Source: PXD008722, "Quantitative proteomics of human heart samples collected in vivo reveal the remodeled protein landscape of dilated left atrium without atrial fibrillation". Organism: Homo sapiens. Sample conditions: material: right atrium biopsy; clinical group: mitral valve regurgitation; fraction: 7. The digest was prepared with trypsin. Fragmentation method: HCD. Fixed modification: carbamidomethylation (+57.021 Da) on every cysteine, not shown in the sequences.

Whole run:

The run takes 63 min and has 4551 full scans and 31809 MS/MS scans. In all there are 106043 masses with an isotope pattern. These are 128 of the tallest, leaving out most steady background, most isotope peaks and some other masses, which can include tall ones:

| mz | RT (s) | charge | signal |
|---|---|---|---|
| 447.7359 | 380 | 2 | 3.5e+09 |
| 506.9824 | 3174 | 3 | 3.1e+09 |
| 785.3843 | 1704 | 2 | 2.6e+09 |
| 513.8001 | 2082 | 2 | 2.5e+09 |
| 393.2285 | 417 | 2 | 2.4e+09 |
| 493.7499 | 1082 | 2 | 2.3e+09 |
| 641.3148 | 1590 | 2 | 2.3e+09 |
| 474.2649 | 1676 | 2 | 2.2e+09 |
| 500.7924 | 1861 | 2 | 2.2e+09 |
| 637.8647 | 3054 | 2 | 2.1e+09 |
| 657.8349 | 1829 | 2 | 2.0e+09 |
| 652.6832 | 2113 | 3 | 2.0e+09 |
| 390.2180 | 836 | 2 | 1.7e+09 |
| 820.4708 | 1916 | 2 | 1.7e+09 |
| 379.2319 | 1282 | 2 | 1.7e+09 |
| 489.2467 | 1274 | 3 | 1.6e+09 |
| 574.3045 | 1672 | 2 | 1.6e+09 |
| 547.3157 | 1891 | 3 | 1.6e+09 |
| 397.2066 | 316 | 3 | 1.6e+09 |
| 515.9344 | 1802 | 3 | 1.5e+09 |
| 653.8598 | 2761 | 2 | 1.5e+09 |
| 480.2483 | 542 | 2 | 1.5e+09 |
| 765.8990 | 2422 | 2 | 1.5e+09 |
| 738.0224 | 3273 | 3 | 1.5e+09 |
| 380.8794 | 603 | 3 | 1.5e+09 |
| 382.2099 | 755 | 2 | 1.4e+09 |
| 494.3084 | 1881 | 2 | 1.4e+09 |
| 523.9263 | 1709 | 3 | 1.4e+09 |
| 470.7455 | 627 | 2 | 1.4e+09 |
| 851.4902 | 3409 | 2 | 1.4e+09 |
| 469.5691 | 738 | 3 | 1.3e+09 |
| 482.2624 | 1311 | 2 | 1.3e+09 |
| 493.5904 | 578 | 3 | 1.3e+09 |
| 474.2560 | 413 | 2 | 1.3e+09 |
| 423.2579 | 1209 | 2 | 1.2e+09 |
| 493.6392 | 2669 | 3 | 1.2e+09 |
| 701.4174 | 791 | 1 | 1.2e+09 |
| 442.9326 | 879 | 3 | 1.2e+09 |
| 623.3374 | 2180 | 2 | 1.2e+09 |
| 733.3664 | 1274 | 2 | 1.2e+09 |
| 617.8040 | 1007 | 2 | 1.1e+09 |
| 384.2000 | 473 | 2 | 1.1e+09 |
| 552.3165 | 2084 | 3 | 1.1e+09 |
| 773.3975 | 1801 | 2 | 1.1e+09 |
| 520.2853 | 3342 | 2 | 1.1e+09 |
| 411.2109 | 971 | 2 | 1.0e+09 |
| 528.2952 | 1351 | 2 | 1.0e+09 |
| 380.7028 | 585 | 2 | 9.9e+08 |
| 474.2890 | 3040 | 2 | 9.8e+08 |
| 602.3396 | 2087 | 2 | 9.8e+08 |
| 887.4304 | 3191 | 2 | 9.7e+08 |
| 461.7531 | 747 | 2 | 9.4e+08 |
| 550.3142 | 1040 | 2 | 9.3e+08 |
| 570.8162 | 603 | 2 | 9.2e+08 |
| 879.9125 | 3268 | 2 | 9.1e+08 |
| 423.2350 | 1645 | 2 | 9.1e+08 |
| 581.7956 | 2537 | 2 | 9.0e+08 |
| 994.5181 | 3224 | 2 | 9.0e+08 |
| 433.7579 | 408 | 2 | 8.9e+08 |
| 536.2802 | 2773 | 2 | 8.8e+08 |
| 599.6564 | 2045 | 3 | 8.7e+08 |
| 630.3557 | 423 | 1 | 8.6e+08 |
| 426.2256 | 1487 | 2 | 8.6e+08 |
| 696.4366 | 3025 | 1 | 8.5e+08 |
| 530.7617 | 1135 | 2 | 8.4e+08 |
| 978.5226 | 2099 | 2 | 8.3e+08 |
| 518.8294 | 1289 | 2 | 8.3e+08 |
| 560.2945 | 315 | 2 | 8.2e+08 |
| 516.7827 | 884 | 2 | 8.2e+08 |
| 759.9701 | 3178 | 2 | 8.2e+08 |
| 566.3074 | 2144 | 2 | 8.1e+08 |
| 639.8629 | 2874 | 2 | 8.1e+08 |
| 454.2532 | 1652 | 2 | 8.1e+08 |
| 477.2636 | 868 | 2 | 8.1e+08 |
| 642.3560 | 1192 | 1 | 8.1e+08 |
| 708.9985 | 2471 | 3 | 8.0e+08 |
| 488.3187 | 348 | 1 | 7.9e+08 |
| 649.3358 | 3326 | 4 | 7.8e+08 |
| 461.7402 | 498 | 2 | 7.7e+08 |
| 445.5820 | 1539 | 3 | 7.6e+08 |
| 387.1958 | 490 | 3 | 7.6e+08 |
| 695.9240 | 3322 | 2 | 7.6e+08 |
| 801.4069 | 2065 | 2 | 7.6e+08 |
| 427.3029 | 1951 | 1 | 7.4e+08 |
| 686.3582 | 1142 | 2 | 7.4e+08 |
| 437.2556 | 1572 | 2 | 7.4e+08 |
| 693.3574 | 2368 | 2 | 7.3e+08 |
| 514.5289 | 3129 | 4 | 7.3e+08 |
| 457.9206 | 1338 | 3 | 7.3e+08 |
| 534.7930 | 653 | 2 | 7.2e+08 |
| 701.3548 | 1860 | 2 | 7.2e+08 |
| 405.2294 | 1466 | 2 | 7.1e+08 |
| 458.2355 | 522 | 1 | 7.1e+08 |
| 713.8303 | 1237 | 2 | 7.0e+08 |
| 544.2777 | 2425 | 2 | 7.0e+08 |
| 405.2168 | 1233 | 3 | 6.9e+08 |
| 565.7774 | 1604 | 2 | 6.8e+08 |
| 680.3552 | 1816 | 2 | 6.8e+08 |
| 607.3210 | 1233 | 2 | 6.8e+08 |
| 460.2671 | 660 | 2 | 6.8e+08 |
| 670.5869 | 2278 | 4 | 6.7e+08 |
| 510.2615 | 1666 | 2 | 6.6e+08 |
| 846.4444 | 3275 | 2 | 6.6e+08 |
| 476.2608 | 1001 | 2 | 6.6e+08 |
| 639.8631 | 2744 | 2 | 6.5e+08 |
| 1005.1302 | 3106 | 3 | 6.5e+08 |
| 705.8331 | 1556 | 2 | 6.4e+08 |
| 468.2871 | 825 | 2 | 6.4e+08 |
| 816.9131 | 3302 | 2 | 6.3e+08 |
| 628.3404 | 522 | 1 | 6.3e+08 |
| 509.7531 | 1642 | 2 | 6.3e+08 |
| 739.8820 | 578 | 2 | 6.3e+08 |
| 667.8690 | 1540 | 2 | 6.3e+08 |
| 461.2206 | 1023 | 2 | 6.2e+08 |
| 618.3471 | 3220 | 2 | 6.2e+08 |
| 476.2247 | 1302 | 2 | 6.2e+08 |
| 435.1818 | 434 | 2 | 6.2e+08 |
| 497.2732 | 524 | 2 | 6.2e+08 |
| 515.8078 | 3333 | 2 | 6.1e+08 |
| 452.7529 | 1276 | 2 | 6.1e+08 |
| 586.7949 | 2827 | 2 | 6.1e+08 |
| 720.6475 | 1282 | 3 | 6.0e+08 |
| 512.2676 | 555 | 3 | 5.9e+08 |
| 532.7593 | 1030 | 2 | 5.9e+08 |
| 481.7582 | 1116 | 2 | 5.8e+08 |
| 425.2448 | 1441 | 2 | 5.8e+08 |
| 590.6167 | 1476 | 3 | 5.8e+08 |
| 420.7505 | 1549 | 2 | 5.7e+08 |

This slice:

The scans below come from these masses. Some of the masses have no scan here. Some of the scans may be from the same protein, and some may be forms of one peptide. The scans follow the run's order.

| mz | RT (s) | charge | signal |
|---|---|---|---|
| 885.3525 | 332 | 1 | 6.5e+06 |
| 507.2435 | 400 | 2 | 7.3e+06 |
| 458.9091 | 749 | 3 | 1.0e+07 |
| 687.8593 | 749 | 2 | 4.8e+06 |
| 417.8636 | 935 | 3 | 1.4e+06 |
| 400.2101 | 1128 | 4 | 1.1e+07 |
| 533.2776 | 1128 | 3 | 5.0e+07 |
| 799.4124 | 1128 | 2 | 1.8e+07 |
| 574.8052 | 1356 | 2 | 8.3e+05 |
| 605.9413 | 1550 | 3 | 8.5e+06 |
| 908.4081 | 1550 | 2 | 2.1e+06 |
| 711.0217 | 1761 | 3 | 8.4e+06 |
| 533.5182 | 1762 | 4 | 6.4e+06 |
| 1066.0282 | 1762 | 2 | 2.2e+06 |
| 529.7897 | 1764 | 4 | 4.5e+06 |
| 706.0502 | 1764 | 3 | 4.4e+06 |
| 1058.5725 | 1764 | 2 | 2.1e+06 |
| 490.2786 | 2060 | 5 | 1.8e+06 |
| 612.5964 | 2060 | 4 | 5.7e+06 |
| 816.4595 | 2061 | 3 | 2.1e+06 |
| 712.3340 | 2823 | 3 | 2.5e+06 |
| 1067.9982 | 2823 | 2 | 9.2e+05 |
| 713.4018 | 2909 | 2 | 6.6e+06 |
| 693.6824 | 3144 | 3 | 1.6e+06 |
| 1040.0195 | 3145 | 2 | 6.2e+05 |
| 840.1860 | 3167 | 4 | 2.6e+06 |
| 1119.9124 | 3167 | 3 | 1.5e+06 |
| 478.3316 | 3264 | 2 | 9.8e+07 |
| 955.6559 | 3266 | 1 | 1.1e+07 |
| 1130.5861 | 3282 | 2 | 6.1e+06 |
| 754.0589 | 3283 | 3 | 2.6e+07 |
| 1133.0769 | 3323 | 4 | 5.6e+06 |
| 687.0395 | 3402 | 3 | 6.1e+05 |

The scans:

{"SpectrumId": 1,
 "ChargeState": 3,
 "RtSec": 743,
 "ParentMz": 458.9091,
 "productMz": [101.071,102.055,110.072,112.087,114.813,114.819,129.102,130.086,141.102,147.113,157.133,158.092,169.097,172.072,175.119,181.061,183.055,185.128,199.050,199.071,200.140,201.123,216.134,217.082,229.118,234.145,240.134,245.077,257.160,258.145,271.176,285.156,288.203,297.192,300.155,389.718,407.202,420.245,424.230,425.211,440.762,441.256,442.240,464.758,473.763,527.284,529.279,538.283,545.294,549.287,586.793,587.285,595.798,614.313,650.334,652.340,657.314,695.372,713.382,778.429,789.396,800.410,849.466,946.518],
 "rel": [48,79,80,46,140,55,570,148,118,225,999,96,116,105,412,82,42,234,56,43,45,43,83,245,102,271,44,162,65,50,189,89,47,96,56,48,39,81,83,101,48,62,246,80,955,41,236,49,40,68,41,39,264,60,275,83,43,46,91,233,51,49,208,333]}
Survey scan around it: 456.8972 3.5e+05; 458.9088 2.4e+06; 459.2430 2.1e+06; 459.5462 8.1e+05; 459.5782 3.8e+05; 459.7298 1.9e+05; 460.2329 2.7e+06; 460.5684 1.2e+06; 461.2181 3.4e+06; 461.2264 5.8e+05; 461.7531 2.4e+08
Rank 1: ALDEPAKTESVSK
Match confidence: very high
Fragment ions:
147.113,y1
234.145,y2
420.245,y4
549.287,y5
650.334,y6
778.429,y7
389.718,y7(2+)
849.466,y8
946.518,y9
473.763,y9(2+)
538.283,y10(2+)
595.798,y11(2+)
652.340,y12(2+)
185.128,b2
300.155,b3
129.102,y1-H2O
130.086,y1-NH3
216.134,y2-H2O
464.758,y9-H2O(2+)
529.279,y10-H2O(2+)
586.793,y11-H2O(2+)
587.285,y11-NH3(2+)
157.133,a2
141.102,internal PA-CO
169.097,internal PA
199.071,internal ES-H2O
200.140,internal AK
201.123,internal LD-CO
217.082,internal ES
229.118,internal LD
245.077,internal DE
297.192,internal PAK
527.284,internal PAKTE
614.313,internal PAKTES
102.055,imm. E

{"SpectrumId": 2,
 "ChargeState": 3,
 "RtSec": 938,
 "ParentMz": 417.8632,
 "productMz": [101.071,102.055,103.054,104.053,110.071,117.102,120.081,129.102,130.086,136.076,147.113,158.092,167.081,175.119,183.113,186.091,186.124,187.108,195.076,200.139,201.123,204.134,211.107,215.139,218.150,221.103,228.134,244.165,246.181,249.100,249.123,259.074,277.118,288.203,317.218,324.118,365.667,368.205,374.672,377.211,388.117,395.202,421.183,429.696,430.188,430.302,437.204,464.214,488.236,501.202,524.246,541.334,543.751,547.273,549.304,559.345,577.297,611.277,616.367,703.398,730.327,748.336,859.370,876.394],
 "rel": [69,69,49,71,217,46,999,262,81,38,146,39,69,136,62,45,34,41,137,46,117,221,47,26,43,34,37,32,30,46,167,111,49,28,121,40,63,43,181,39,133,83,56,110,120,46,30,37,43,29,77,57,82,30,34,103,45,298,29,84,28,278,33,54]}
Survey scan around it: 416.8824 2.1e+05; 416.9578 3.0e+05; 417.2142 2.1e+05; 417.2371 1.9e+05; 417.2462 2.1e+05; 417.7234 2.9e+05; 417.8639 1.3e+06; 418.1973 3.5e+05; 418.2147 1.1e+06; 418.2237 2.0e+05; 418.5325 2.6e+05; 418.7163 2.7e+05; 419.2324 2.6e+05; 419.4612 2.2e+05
Rank 1: FEVQHSEGYR
Match confidence: very high
Fragment ions:
175.119,y1
395.202,y3
524.246,y4
611.277,y5
748.336,y6
374.672,y6(2+)
876.394,y7
488.236,y8(2+)
277.118,b2
158.092,y1-NH3
730.327,y6-H2O
365.667,y6-H2O(2+)
859.370,y7-NH3
429.696,y7-H2O(2+)
430.188,y7-NH3(2+)
543.751,y9-H2O(2+)
249.123,a2
200.139,internal VQ-CO
228.134,internal VQ
101.071,imm. Q
102.055,imm. E
110.071,imm. H
120.081,imm. F
136.076,imm. Y

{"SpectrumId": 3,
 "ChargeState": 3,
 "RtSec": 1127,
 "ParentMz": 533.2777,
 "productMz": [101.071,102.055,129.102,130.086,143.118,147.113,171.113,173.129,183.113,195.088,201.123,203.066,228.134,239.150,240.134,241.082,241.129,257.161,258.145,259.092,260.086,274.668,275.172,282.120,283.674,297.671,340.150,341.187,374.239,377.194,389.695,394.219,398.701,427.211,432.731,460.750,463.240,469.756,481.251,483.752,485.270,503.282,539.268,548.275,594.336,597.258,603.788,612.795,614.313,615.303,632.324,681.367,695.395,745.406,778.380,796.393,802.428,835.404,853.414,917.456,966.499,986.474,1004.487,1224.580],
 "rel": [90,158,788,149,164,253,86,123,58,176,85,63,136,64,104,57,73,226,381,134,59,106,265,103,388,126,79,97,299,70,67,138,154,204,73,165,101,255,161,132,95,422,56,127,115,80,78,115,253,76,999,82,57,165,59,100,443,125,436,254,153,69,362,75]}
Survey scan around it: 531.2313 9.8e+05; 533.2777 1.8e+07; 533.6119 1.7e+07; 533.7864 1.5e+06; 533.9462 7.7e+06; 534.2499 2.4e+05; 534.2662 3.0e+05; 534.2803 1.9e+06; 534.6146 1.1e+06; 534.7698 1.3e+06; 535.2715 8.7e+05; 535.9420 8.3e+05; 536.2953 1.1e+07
Rank 1: AKGHSLSDGLEEVQK
Match confidence: very high
Fragment ions:
147.113,y1
275.172,y2
374.239,y3
503.282,y4
632.324,y5
745.406,y6
802.428,y7
917.456,y8
1004.487,y9
257.161,b3
394.219,b4
481.251,b5
241.129,b5(2+)
594.336,b6
297.671,b6(2+)
681.367,b7
341.187,b7(2+)
796.393,b8
398.701,b8(2+)
853.414,b9
427.211,b9(2+)
966.499,b10
483.752,b10(2+)
548.275,b11(2+)
1224.580,b12
612.795,b12(2+)
129.102,y1-H2O
130.086,y1-NH3
258.145,y2-NH3
485.270,y4-H2O
614.313,y5-H2O
615.303,y5-NH3
986.474,y9-H2O
183.113,b2-NH3
239.150,b3-H2O
240.134,b3-NH3
377.194,b4-NH3
463.240,b5-H2O
778.380,b8-H2O
389.695,b8-H2O(2+)
835.404,b9-H2O
539.268,b11-H2O(2+)
603.788,b12-H2O(2+)
143.118,internal GL-CO
171.113,internal GL
173.129,internal SL-CO
195.088,internal GH
201.123,internal SL
203.066,internal SD
228.134,internal VQ
241.082,internal EE-H2O
259.092,internal EE
260.086,internal SDG
282.120,internal GHS
101.071,imm. Q
102.055,imm. E

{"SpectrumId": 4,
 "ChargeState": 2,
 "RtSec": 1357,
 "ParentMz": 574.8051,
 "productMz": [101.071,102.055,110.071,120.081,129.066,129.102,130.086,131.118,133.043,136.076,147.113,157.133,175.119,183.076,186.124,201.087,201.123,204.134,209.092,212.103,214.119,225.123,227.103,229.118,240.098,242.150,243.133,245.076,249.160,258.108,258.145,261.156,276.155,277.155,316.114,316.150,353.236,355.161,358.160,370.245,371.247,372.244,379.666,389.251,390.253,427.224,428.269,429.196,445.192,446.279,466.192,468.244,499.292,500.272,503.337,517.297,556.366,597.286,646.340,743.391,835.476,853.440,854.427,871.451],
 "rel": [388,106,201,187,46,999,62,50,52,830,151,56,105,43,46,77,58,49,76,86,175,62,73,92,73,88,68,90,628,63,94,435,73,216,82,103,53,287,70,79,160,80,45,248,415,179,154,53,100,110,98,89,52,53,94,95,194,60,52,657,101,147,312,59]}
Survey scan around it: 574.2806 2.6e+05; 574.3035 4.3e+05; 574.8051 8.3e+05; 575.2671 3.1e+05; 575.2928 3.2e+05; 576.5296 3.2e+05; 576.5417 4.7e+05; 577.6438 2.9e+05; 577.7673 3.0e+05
Rank 1: YLQPEQIEK at M+1
Match confidence: very high
Fragment ions:
147.113,y1
276.155,y2
517.297,y4
646.340,y5
743.391,y6
871.451,y7
277.155,b2
129.102,y1-H2O
130.086,y1-NH3
258.145,y2-H2O
500.272,y4-NH3
853.440,y7-H2O
427.224,y7-H2O(2+)
249.160,a2
355.161,internal QPE
468.244,internal LQPE
597.286,internal PEQIE
101.071,imm. Q
102.055,imm. E
136.076,imm. Y

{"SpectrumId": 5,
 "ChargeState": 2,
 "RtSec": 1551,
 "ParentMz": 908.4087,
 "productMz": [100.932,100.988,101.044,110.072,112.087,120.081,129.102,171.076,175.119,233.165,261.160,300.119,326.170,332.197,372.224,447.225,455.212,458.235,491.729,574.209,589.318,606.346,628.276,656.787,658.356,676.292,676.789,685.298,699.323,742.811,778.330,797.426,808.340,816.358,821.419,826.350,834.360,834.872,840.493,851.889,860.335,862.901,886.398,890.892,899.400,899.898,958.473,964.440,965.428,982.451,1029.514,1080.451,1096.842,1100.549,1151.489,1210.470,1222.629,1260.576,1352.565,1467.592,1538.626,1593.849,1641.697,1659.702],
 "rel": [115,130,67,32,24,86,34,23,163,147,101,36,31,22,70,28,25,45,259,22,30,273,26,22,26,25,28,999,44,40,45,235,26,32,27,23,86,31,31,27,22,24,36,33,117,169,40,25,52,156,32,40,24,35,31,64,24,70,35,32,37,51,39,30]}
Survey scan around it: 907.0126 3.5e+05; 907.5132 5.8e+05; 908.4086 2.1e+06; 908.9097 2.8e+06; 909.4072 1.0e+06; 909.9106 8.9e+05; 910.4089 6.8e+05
Rank 1: FLADGGSADTCDQFRR
Match confidence: very high
Fragment ions:
175.119,y1
606.346,y4
982.451,y7
628.276,y10(2+)
656.787,y11(2+)
685.298,y12(2+)
742.811,y13(2+)
778.330,y14(2+)
834.872,y15(2+)
261.160,b2
332.197,b3
447.225,b4
834.360,b9
1210.470,b12
1641.697,b15
589.318,y4-NH3
964.440,y7-H2O
965.428,y7-NH3
1080.451,y8-NH3
1151.489,y9-NH3
1352.565,y12-NH3
676.292,y12-H2O(2+)
676.789,y12-NH3(2+)
1538.626,y14-NH3
816.358,b9-H2O
1467.592,b14-H2O
233.165,a2
899.400,precursor-H2O(2+)
899.898,precursor-NH3(2+)
112.087,imm. R-NH3
120.081,imm. F

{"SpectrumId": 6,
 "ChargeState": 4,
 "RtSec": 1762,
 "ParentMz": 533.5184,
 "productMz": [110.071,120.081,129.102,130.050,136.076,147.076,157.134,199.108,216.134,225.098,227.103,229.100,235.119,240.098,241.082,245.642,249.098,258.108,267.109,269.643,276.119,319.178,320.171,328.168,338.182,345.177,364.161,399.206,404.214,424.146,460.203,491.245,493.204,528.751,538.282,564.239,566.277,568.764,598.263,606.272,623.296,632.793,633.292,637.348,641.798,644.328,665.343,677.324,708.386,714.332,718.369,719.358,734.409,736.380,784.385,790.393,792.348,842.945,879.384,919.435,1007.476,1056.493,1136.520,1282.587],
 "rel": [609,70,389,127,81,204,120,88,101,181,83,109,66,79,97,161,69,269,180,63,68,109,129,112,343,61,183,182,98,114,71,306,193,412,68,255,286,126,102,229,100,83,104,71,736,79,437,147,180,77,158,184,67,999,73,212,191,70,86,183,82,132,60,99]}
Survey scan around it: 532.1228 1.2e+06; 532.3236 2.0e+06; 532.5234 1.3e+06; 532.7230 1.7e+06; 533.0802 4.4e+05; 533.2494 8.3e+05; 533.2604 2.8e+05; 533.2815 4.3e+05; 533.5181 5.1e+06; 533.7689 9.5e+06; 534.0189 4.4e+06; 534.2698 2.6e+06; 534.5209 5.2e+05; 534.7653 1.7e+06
Rank 1: LSHPMVAIPEHEALDSKEQ
Match confidence: very high
Fragment ions:
147.076,y1
276.119,y2
404.214,y3
491.245,y4
606.272,y5
719.358,y6
790.393,y7
919.435,y8
1056.493,y9
528.751,y9(2+)
1282.587,y11
641.798,y11(2+)
338.182,b3
566.277,b5
665.343,b6
736.380,b7
538.282,b10(2+)
130.050,y1-NH3
258.108,y2-H2O
632.793,y11-H2O(2+)
320.171,b3-H2O
718.369,b7-H2O
637.348,a6
708.386,a7
199.108,internal PE-CO
216.134,internal SK
225.098,internal SH
227.103,internal PE
229.100,internal PM
235.119,internal HP
249.098,internal EH-H2O
267.109,internal EH
328.168,internal PMV
345.177,internal SKE
364.161,internal PEH
399.206,internal PMVA
460.203,internal DSKE
493.204,internal PEHE
564.239,internal PEHEA
677.324,internal PEHEAL
110.071,imm. H
633.292,y11-H2O(2+) isotope

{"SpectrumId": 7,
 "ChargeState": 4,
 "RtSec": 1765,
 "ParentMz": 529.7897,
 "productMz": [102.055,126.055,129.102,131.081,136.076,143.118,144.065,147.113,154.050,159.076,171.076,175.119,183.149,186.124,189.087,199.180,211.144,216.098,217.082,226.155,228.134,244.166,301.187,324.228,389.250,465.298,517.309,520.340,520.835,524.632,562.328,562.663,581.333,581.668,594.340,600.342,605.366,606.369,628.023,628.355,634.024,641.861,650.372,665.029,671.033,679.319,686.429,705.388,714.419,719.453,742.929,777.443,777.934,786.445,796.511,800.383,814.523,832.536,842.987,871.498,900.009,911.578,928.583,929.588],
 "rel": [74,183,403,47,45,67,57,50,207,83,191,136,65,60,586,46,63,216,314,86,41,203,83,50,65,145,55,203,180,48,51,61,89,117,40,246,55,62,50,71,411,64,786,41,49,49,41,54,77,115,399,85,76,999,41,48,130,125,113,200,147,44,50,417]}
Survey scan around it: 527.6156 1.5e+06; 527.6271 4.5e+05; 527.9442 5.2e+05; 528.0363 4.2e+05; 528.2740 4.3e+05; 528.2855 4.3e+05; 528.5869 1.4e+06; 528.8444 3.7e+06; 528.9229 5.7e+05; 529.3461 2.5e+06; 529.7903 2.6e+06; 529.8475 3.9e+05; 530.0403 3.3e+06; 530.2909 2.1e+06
Rank 1: SETGGLSGKPLRDLSTQTIR
Match confidence: very high
Fragment ions:
175.119,y1
389.250,y3
517.309,y4
705.388,y6
650.372,y11(2+)
714.419,y12(2+)
742.929,y13(2+)
786.445,y14(2+)
524.632,y14(3+)
842.987,y15(2+)
562.328,y15(3+)
871.498,y16(2+)
581.333,y16(3+)
900.009,y17(2+)
600.342,y17(3+)
634.024,y18(3+)
217.082,b2
186.124,y3-H2O(2+)
641.861,y11-NH3(2+)
777.443,y14-H2O(2+)
777.934,y14-NH3(2+)
800.383,b9-NH3
189.087,a2
131.081,internal TG-CO
159.076,internal TG
183.149,internal PL-CO
211.144,internal PL
216.098,internal TGG
226.155,internal KP
228.134,internal GGL
102.055,imm. E
562.663,y15(3+) isotope
581.668,y16(3+) isotope

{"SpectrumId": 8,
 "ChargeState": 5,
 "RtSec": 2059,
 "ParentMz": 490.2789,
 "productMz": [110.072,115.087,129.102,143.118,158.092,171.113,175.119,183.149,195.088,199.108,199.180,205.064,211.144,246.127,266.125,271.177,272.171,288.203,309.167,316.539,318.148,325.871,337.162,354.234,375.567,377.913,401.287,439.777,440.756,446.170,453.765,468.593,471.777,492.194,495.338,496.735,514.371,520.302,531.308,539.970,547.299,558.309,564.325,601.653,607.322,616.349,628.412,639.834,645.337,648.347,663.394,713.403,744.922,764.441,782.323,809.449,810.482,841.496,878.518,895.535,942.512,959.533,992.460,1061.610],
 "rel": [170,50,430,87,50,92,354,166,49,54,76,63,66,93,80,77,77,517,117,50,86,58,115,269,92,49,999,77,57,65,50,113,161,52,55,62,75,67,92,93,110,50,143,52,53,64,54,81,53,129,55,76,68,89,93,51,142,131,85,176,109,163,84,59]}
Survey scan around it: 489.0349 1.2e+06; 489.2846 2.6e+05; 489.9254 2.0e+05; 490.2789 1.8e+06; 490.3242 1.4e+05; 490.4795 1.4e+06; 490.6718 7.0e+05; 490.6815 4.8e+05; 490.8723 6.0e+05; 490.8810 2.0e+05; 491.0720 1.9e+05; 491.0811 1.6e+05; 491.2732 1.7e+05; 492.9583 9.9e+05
Rank 1: M[+15.9949]GLKGPLKTPIAAGHPSM[+15.9949]NLLLR
Match confidence: very high
Fragment ions:
175.119,y1
288.203,y2
401.287,y3
514.371,y4
628.412,y5
959.533,y8
648.347,y12(2+)
205.064,b2
318.148,b3
713.403,b7
841.496,b8
471.777,b9(2+)
520.302,b10(2+)
744.922,b15(2+)
558.309,b17(3+)
607.322,b18(3+)
645.337,b19(3+)
158.092,y1-NH3
271.177,y2-NH3
895.535,y8-CH4SO
942.512,y8-NH3
616.349,y12-CH4SO(2+)
639.834,y12-NH3(2+)
143.118,internal GL-CO
171.113,internal GL
183.149,internal PL-CO
195.088,internal GH
199.108,internal TP
211.144,internal PL
266.125,internal AGH
337.162,internal AAGH
446.170,internal PSM[+15.9949]N
547.299,internal PIAAGH
110.072,imm. H

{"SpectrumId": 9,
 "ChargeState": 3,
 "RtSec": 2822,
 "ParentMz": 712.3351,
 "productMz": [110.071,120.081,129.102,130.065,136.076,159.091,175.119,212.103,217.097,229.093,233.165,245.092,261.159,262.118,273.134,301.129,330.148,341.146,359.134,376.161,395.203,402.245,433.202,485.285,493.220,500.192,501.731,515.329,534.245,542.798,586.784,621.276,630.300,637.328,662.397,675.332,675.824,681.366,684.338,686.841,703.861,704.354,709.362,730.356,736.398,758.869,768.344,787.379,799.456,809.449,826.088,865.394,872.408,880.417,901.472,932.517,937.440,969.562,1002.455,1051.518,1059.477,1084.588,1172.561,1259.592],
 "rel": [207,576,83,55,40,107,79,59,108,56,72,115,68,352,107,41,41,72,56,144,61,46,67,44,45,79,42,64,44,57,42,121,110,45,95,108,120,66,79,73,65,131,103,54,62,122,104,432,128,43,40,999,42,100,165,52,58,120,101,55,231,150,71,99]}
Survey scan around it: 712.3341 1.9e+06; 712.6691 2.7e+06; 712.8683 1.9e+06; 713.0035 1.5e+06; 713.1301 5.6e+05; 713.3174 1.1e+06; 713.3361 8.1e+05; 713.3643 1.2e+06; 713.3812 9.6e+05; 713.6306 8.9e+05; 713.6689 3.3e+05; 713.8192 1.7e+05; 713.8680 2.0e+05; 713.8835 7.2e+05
Rank 1: FNNWGGSLSLGHPFGATGCR
Match confidence: very high
Fragment ions:
175.119,y1
493.220,y4
621.276,y6
768.344,y7
865.394,y8
433.202,y8(2+)
1002.455,y9
501.731,y9(2+)
1059.477,y10
1172.561,y11
586.784,y11(2+)
1259.592,y12
630.300,y12(2+)
686.841,y13(2+)
730.356,y14(2+)
758.869,y15(2+)
787.379,y16(2+)
880.417,y17(2+)
937.440,y18(2+)
262.118,b2
376.161,b3
872.408,b17(2+)
245.092,b2-NH3
359.134,b3-NH3
229.093,internal NN
273.134,internal NW-CO
301.129,internal NW
110.071,imm. H
120.081,imm. F
159.091,imm. W
Apparently also in the isolation window: DDGSWEVIEGYR/2 at m/z 713.32, with y3 395.203, y5 637.328, y6 736.398, y8 1051.518

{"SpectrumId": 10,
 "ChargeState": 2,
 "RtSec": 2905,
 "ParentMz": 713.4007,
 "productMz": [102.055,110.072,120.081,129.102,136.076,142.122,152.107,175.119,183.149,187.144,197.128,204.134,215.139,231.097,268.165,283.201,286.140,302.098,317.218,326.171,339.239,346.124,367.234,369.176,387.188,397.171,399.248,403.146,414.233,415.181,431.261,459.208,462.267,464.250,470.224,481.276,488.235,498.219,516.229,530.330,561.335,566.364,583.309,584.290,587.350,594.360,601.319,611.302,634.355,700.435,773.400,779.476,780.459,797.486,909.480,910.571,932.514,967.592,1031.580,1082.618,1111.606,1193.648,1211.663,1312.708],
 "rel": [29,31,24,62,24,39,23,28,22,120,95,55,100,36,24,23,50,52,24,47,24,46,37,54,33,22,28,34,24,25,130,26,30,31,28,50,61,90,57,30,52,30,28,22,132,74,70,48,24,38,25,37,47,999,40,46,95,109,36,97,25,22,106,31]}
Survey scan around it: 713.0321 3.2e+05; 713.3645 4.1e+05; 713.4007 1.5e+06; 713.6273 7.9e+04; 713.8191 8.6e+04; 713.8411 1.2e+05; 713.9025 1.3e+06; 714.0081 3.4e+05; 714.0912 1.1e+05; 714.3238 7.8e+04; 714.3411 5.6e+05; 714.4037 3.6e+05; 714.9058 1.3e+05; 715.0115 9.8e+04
Rank 1: LTEDGLPLGVNLGK
Match confidence: very high
Fragment ions:
204.134,y2
317.218,y3
431.261,y4
530.330,y5
587.350,y6
700.435,y7
797.486,y8
399.248,y8(2+)
910.571,y9
967.592,y10
1082.618,y11
1211.663,y12
1312.708,y13
215.139,b2
459.208,b4
516.229,b5
129.102,y1-H2O
414.233,y4-NH3
780.459,y8-NH3
1193.648,y12-H2O
197.128,b2-H2O
326.171,b3-H2O
498.219,b5-H2O
611.302,b6-H2O
187.144,a2
488.235,a5
231.097,internal TE
268.165,internal GLP
286.140,internal DGL
302.098,internal EDG
346.124,internal TED
367.234,internal PLGV
403.146,internal TEDG
415.181,internal EDGL
481.276,internal PLGVN
594.360,internal PLGVNL
102.055,imm. E

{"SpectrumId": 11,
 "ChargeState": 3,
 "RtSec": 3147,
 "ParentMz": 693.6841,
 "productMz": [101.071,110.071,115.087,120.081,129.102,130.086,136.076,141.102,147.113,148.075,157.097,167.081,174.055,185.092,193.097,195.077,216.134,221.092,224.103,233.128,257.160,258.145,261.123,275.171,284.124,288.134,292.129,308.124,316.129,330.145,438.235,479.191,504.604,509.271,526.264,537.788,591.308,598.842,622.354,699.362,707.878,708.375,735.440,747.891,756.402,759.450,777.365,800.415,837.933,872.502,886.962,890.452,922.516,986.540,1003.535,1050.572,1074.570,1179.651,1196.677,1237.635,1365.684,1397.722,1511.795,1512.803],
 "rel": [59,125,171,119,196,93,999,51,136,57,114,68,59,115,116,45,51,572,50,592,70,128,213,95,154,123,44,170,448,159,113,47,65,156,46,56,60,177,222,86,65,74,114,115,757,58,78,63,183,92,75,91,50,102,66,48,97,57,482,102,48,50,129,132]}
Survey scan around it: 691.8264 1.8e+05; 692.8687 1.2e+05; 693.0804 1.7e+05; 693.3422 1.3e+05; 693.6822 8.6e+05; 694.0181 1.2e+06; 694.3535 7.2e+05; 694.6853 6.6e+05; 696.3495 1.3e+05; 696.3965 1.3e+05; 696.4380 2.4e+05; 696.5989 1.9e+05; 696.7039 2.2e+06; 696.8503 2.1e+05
Rank 1: YGSPYPW[+31.9898]PLNHILAYQK
Match confidence: high
Fragment ions:
147.113,y1
275.171,y2
438.235,y3
509.271,y4
622.354,y5
735.440,y6
872.502,y7
986.540,y8
1196.677,y10
598.842,y10(2+)
707.878,y11(2+)
1511.795,y12
756.402,y12(2+)
837.933,y13(2+)
591.308,y14(3+)
221.092,b2
308.124,b3
129.102,y1-H2O
130.086,y1-NH3
257.160,y2-H2O
258.145,y2-NH3
1179.651,y10-NH3
1397.722,y11-NH3
699.362,y11-NH3(2+)
747.891,y12-NH3(2+)
193.097,a2
157.097,internal SP-CO
167.081,internal SP-H2O
185.092,internal SP
233.128,internal PY-CO
261.123,internal PY
288.134,internal PW[+31.9898]-CO
292.129,internal YQ
316.129,internal PW[+31.9898]
479.191,internal YPW[+31.9898]
526.264,internal PW[+31.9898]PL
777.365,internal PW[+31.9898]PLNH
101.071,imm. Q
110.071,imm. H
136.076,imm. Y
708.375,y11(2+) isotope
1512.803,y12 isotope

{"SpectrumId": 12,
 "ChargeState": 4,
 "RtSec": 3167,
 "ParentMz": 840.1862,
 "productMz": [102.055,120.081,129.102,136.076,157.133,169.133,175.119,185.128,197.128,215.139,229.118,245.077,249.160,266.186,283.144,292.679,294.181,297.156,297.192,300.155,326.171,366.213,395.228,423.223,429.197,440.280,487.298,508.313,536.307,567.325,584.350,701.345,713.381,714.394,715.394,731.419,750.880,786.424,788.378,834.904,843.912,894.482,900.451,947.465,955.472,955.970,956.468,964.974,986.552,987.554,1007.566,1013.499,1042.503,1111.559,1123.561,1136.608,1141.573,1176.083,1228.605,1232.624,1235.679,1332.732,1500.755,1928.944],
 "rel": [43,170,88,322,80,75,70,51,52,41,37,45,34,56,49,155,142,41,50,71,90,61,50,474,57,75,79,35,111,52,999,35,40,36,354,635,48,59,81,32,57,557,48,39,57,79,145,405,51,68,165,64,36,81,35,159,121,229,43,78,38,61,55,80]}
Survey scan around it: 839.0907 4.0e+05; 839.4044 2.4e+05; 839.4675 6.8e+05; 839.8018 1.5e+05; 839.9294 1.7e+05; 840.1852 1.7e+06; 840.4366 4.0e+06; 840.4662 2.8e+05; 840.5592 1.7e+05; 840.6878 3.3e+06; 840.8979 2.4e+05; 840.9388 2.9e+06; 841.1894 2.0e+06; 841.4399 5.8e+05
Rank 1: ALDEPAKTESVSKDNTLEPPVELYFPAQLR
Match confidence: very high
Fragment ions:
175.119,y1
487.298,y4
584.350,y5
292.679,y5(2+)
731.419,y6
366.213,y6(2+)
894.482,y7
1007.566,y8
1136.608,y9
1235.679,y10
1332.732,y11
715.394,y12(2+)
185.128,b2
300.155,b3
429.197,b4
955.472,b9
1042.503,b10
1141.573,b11
1228.605,b12
843.912,b16(2+)
900.451,b17(2+)
1928.944,b18
964.974,b18(2+)
1013.499,b19(2+)
1111.559,b21(2+)
1176.083,b22(2+)
1232.624,b23(2+)
567.325,y5-NH3
714.394,y6-NH3
1123.561,b11-H2O
834.904,b16-H2O(2+)
955.970,b18-H2O(2+)
956.468,b18-NH3(2+)
157.133,a2
169.133,internal PV-CO
197.128,internal PV
215.139,internal TL
229.118,internal LD
245.077,internal DE
294.181,internal PPV
297.156,internal PAQ
297.192,internal PAK
326.171,internal PVE
423.223,internal EPPV
536.307,internal PPVEL
102.055,imm. E
120.081,imm. F
136.076,imm. Y

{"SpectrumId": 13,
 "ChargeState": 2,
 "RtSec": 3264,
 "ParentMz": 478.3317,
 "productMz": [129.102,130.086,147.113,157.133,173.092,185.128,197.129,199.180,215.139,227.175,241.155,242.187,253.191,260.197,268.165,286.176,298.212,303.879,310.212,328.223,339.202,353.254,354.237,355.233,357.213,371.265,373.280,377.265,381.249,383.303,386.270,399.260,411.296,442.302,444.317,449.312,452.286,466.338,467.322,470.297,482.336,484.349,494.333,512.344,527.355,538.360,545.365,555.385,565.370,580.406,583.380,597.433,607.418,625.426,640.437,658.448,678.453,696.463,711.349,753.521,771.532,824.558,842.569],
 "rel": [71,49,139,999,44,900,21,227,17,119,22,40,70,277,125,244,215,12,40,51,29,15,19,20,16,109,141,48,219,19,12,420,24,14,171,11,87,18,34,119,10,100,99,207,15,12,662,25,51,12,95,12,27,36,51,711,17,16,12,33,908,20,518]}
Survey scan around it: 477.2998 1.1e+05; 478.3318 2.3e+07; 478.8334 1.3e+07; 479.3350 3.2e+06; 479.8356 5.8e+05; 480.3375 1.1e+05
Rank 1: LALLTAILK
Match confidence: very high
Fragment ions:
147.113,y1
260.197,y2
373.280,y3
444.317,y4
545.365,y5
658.448,y6
771.532,y7
386.270,y7(2+)
842.569,y8
185.128,b2
298.212,b3
411.296,b4
512.344,b5
583.380,b6
696.463,b7
129.102,y1-H2O
130.086,y1-NH3
242.187,y2-H2O
527.355,y5-H2O
640.437,y6-H2O
753.521,y7-H2O
377.265,y7-H2O(2+)
824.558,y8-H2O
494.333,b5-H2O
565.370,b6-H2O
678.453,b7-H2O
157.133,a2
383.303,a4
484.349,a5
555.385,a6
173.092,internal TA
197.129,internal LT-H2O
199.180,internal LL-CO
215.139,internal LT
227.175,internal LL
268.165,internal LTA-H2O
286.176,internal LTA
310.212,internal LLT-H2O
328.223,internal LLT
399.260,internal ALLT

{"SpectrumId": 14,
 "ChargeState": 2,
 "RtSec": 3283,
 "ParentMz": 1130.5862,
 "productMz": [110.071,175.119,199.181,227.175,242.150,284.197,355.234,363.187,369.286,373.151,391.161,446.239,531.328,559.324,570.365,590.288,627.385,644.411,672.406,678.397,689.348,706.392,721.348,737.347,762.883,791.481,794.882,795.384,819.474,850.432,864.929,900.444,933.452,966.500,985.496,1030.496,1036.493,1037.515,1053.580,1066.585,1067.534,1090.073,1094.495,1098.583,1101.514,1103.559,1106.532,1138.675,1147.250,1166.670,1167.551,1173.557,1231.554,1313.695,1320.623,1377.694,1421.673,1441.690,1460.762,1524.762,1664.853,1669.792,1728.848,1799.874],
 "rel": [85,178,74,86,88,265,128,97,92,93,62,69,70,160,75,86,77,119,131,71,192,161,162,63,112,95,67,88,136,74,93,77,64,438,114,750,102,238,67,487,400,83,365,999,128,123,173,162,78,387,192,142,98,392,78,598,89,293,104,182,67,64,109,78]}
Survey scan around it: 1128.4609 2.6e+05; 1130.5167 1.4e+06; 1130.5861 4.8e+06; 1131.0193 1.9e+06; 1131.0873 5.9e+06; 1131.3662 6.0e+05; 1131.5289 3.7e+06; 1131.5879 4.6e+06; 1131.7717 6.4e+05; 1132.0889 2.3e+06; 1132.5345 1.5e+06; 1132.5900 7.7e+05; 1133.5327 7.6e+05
Rank 1: LLGLAGFFPLHPM[+15.9949]M[+15.9949]ITNAER
Match confidence: high
Fragment ions:
175.119,y1
590.288,y5
1094.495,y9
1231.554,y10
1441.690,y12
721.348,y12(2+)
794.882,y13(2+)
227.175,b2
284.197,b3
672.406,b7
819.474,b8
1166.670,b11
1030.496,y9-CH4SO
1167.551,y10-CH4SO
1377.694,y12-CH4SO
689.348,y12-CH4SO(2+)
1524.762,y13-CH4SO
762.883,y13-CH4SO(2+)
1728.848,y15-CH4SO
199.181,a2
644.411,a7
791.481,a8
1138.675,a11
1098.583,precursor-CH4SO(2+)
242.150,internal GLA
355.234,internal LGLA
110.071,imm. H
795.384,y13(2+) isotope

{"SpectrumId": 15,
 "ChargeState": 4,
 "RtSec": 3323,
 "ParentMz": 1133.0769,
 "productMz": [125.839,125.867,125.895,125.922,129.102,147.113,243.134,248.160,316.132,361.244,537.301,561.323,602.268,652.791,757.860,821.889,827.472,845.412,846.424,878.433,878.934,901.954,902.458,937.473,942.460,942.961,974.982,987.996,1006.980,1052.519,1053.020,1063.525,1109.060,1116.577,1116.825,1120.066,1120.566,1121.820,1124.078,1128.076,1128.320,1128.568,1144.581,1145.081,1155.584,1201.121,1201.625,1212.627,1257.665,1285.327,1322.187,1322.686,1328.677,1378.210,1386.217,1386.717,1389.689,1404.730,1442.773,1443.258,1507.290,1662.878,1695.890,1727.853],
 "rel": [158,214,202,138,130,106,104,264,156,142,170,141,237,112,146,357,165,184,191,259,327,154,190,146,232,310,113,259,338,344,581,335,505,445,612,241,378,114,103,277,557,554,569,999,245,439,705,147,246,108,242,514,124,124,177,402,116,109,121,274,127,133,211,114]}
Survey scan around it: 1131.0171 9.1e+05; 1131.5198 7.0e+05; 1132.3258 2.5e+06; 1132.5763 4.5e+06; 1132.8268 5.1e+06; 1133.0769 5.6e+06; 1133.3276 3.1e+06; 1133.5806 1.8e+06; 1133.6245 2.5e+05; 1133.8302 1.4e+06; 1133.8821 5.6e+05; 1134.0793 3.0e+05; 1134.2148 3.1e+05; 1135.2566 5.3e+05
Rank 1: unassigned

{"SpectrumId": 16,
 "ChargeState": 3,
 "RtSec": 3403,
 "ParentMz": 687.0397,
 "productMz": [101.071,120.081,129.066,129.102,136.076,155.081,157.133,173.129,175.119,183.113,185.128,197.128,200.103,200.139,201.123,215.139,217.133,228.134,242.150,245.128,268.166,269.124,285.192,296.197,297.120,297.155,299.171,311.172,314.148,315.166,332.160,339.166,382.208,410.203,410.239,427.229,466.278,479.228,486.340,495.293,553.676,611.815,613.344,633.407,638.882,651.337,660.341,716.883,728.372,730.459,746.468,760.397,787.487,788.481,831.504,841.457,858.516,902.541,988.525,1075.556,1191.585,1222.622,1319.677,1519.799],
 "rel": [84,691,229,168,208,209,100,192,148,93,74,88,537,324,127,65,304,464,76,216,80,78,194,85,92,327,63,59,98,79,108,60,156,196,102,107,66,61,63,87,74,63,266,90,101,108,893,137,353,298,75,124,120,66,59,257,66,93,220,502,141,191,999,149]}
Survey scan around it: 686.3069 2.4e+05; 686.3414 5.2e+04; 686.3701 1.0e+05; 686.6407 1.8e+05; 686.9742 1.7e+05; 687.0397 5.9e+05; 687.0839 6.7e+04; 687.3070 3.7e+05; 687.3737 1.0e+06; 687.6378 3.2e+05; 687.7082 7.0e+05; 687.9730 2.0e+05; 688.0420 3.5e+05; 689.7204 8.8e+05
Rank 1: AGALNISLPFSFIDFYRK
Match confidence: very high
Fragment ions:
466.278,y3
613.344,y4
728.372,y5
841.457,y6
988.525,y7
1075.556,y8
1222.622,y9
611.815,y9(2+)
1319.677,y10
660.341,y10(2+)
716.883,y11(2+)
1519.799,y12
760.397,y12(2+)
129.066,b2
200.103,b3
427.229,b5
129.102,y1-H2O
651.337,y10-H2O(2+)
410.203,b5-NH3
101.071,a2
157.133,internal AL-CO
173.129,internal IS-CO
183.113,internal IS-H2O
185.128,internal AL
200.139,internal LN-CO
201.123,internal IS
217.133,internal PF-CO
228.134,internal LN
242.150,internal GAL
245.128,internal PF
297.155,internal NIS-H2O
299.171,internal ALN
314.148,internal PFS-H2O
315.166,internal NIS
332.160,internal PFS
479.228,internal PFSF
120.081,imm. F
136.076,imm. Y

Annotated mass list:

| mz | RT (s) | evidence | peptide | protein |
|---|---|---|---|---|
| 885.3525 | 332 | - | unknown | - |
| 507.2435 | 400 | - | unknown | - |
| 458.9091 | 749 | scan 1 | ALDEPAKTESVSK | MLIP |
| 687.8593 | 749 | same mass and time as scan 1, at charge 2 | ALDEPAKTESVSK | MLIP |
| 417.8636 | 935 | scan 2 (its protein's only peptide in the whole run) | FEVQHSEGYR | NDE1 (rests on one peptide) |
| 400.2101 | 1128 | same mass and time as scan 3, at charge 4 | AKGHSLSDGLEEVQK | MTX2 |
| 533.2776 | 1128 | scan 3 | AKGHSLSDGLEEVQK | MTX2 |
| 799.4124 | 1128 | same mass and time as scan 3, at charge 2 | AKGHSLSDGLEEVQK | MTX2 |
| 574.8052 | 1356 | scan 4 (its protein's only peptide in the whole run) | YLQPEQIEK at M+1 | PDE1C (rests on one peptide) |
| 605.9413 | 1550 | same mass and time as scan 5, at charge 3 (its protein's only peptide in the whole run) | FLADGGSADTCDQFRR | ANKRD2 (rests on one peptide) |
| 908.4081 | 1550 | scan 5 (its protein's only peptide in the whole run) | FLADGGSADTCDQFRR | ANKRD2 (rests on one peptide) |
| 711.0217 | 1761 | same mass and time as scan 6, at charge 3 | LSHPMVAIPEHEALDSKEQ | MLIP |
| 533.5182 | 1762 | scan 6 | LSHPMVAIPEHEALDSKEQ | MLIP |
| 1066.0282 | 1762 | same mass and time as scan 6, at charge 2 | LSHPMVAIPEHEALDSKEQ | MLIP |
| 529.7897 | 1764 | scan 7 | SETGGLSGKPLRDLSTQTIR | DHODH |
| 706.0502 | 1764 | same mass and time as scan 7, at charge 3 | SETGGLSGKPLRDLSTQTIR | DHODH |
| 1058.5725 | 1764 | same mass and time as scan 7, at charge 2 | SETGGLSGKPLRDLSTQTIR | DHODH |
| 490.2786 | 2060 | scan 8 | M[+15.9949]GLKGPLKTPIAAGHPSM[+15.9949]NLLLR | IDH3A |
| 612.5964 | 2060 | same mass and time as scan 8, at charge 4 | M[+15.9949]GLKGPLKTPIAAGHPSM[+15.9949]NLLLR | IDH3A |
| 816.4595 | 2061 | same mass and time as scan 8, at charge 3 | M[+15.9949]GLKGPLKTPIAAGHPSM[+15.9949]NLLLR | IDH3A |
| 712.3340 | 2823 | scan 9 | FNNWGGSLSLGHPFGATGCR | HADHB |
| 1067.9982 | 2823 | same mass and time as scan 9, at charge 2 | FNNWGGSLSLGHPFGATGCR | HADHB |
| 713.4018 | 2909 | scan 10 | LTEDGLPLGVNLGK | DHODH |
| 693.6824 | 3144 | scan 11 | YGSPYPW[+31.9898]PLNHILAYQK | MTX2 |
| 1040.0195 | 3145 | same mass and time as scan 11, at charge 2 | YGSPYPW[+31.9898]PLNHILAYQK | MTX2 |
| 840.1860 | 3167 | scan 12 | ALDEPAKTESVSKDNTLEPPVELYFPAQLR | MLIP |
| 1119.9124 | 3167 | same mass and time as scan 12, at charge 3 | ALDEPAKTESVSKDNTLEPPVELYFPAQLR | MLIP |
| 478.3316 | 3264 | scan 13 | LALLTAILK | MLIP (or a close relative) |
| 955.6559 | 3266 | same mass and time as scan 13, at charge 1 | LALLTAILK | MLIP (or a close relative) |
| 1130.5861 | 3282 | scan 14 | LLGLAGFFPLHPM[+15.9949]M[+15.9949]ITNAER | MRPS16 |
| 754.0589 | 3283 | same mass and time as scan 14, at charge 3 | LLGLAGFFPLHPM[+15.9949]M[+15.9949]ITNAER | MRPS16 |
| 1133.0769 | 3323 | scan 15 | unknown | - |
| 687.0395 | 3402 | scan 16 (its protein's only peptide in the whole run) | AGALNISLPFSFIDFYRK | HSPA12B (rests on one peptide) |

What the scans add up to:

- Scans 1, 6, 12 and 13: 4 peptides of Muscular LMNA-interacting protein (MLIP, Q5VWP3). These scans cover residues 414-422, 764-793 and 975-993 of its 993 residues. 1 of the peptides could also come from a close relative.
- Scans 3 and 11: 2 peptides of Metaxin-2 (MTX2, O75431). These scans cover residues 94-108 and 145-161 of its 263 residues.
- Scans 7 and 10: 2 peptides of Dihydroorotate dehydrogenase (quinone), mitochondrial (DHODH, Q02127). These scans cover residues 170-183 and 298-317 of its 395 residues.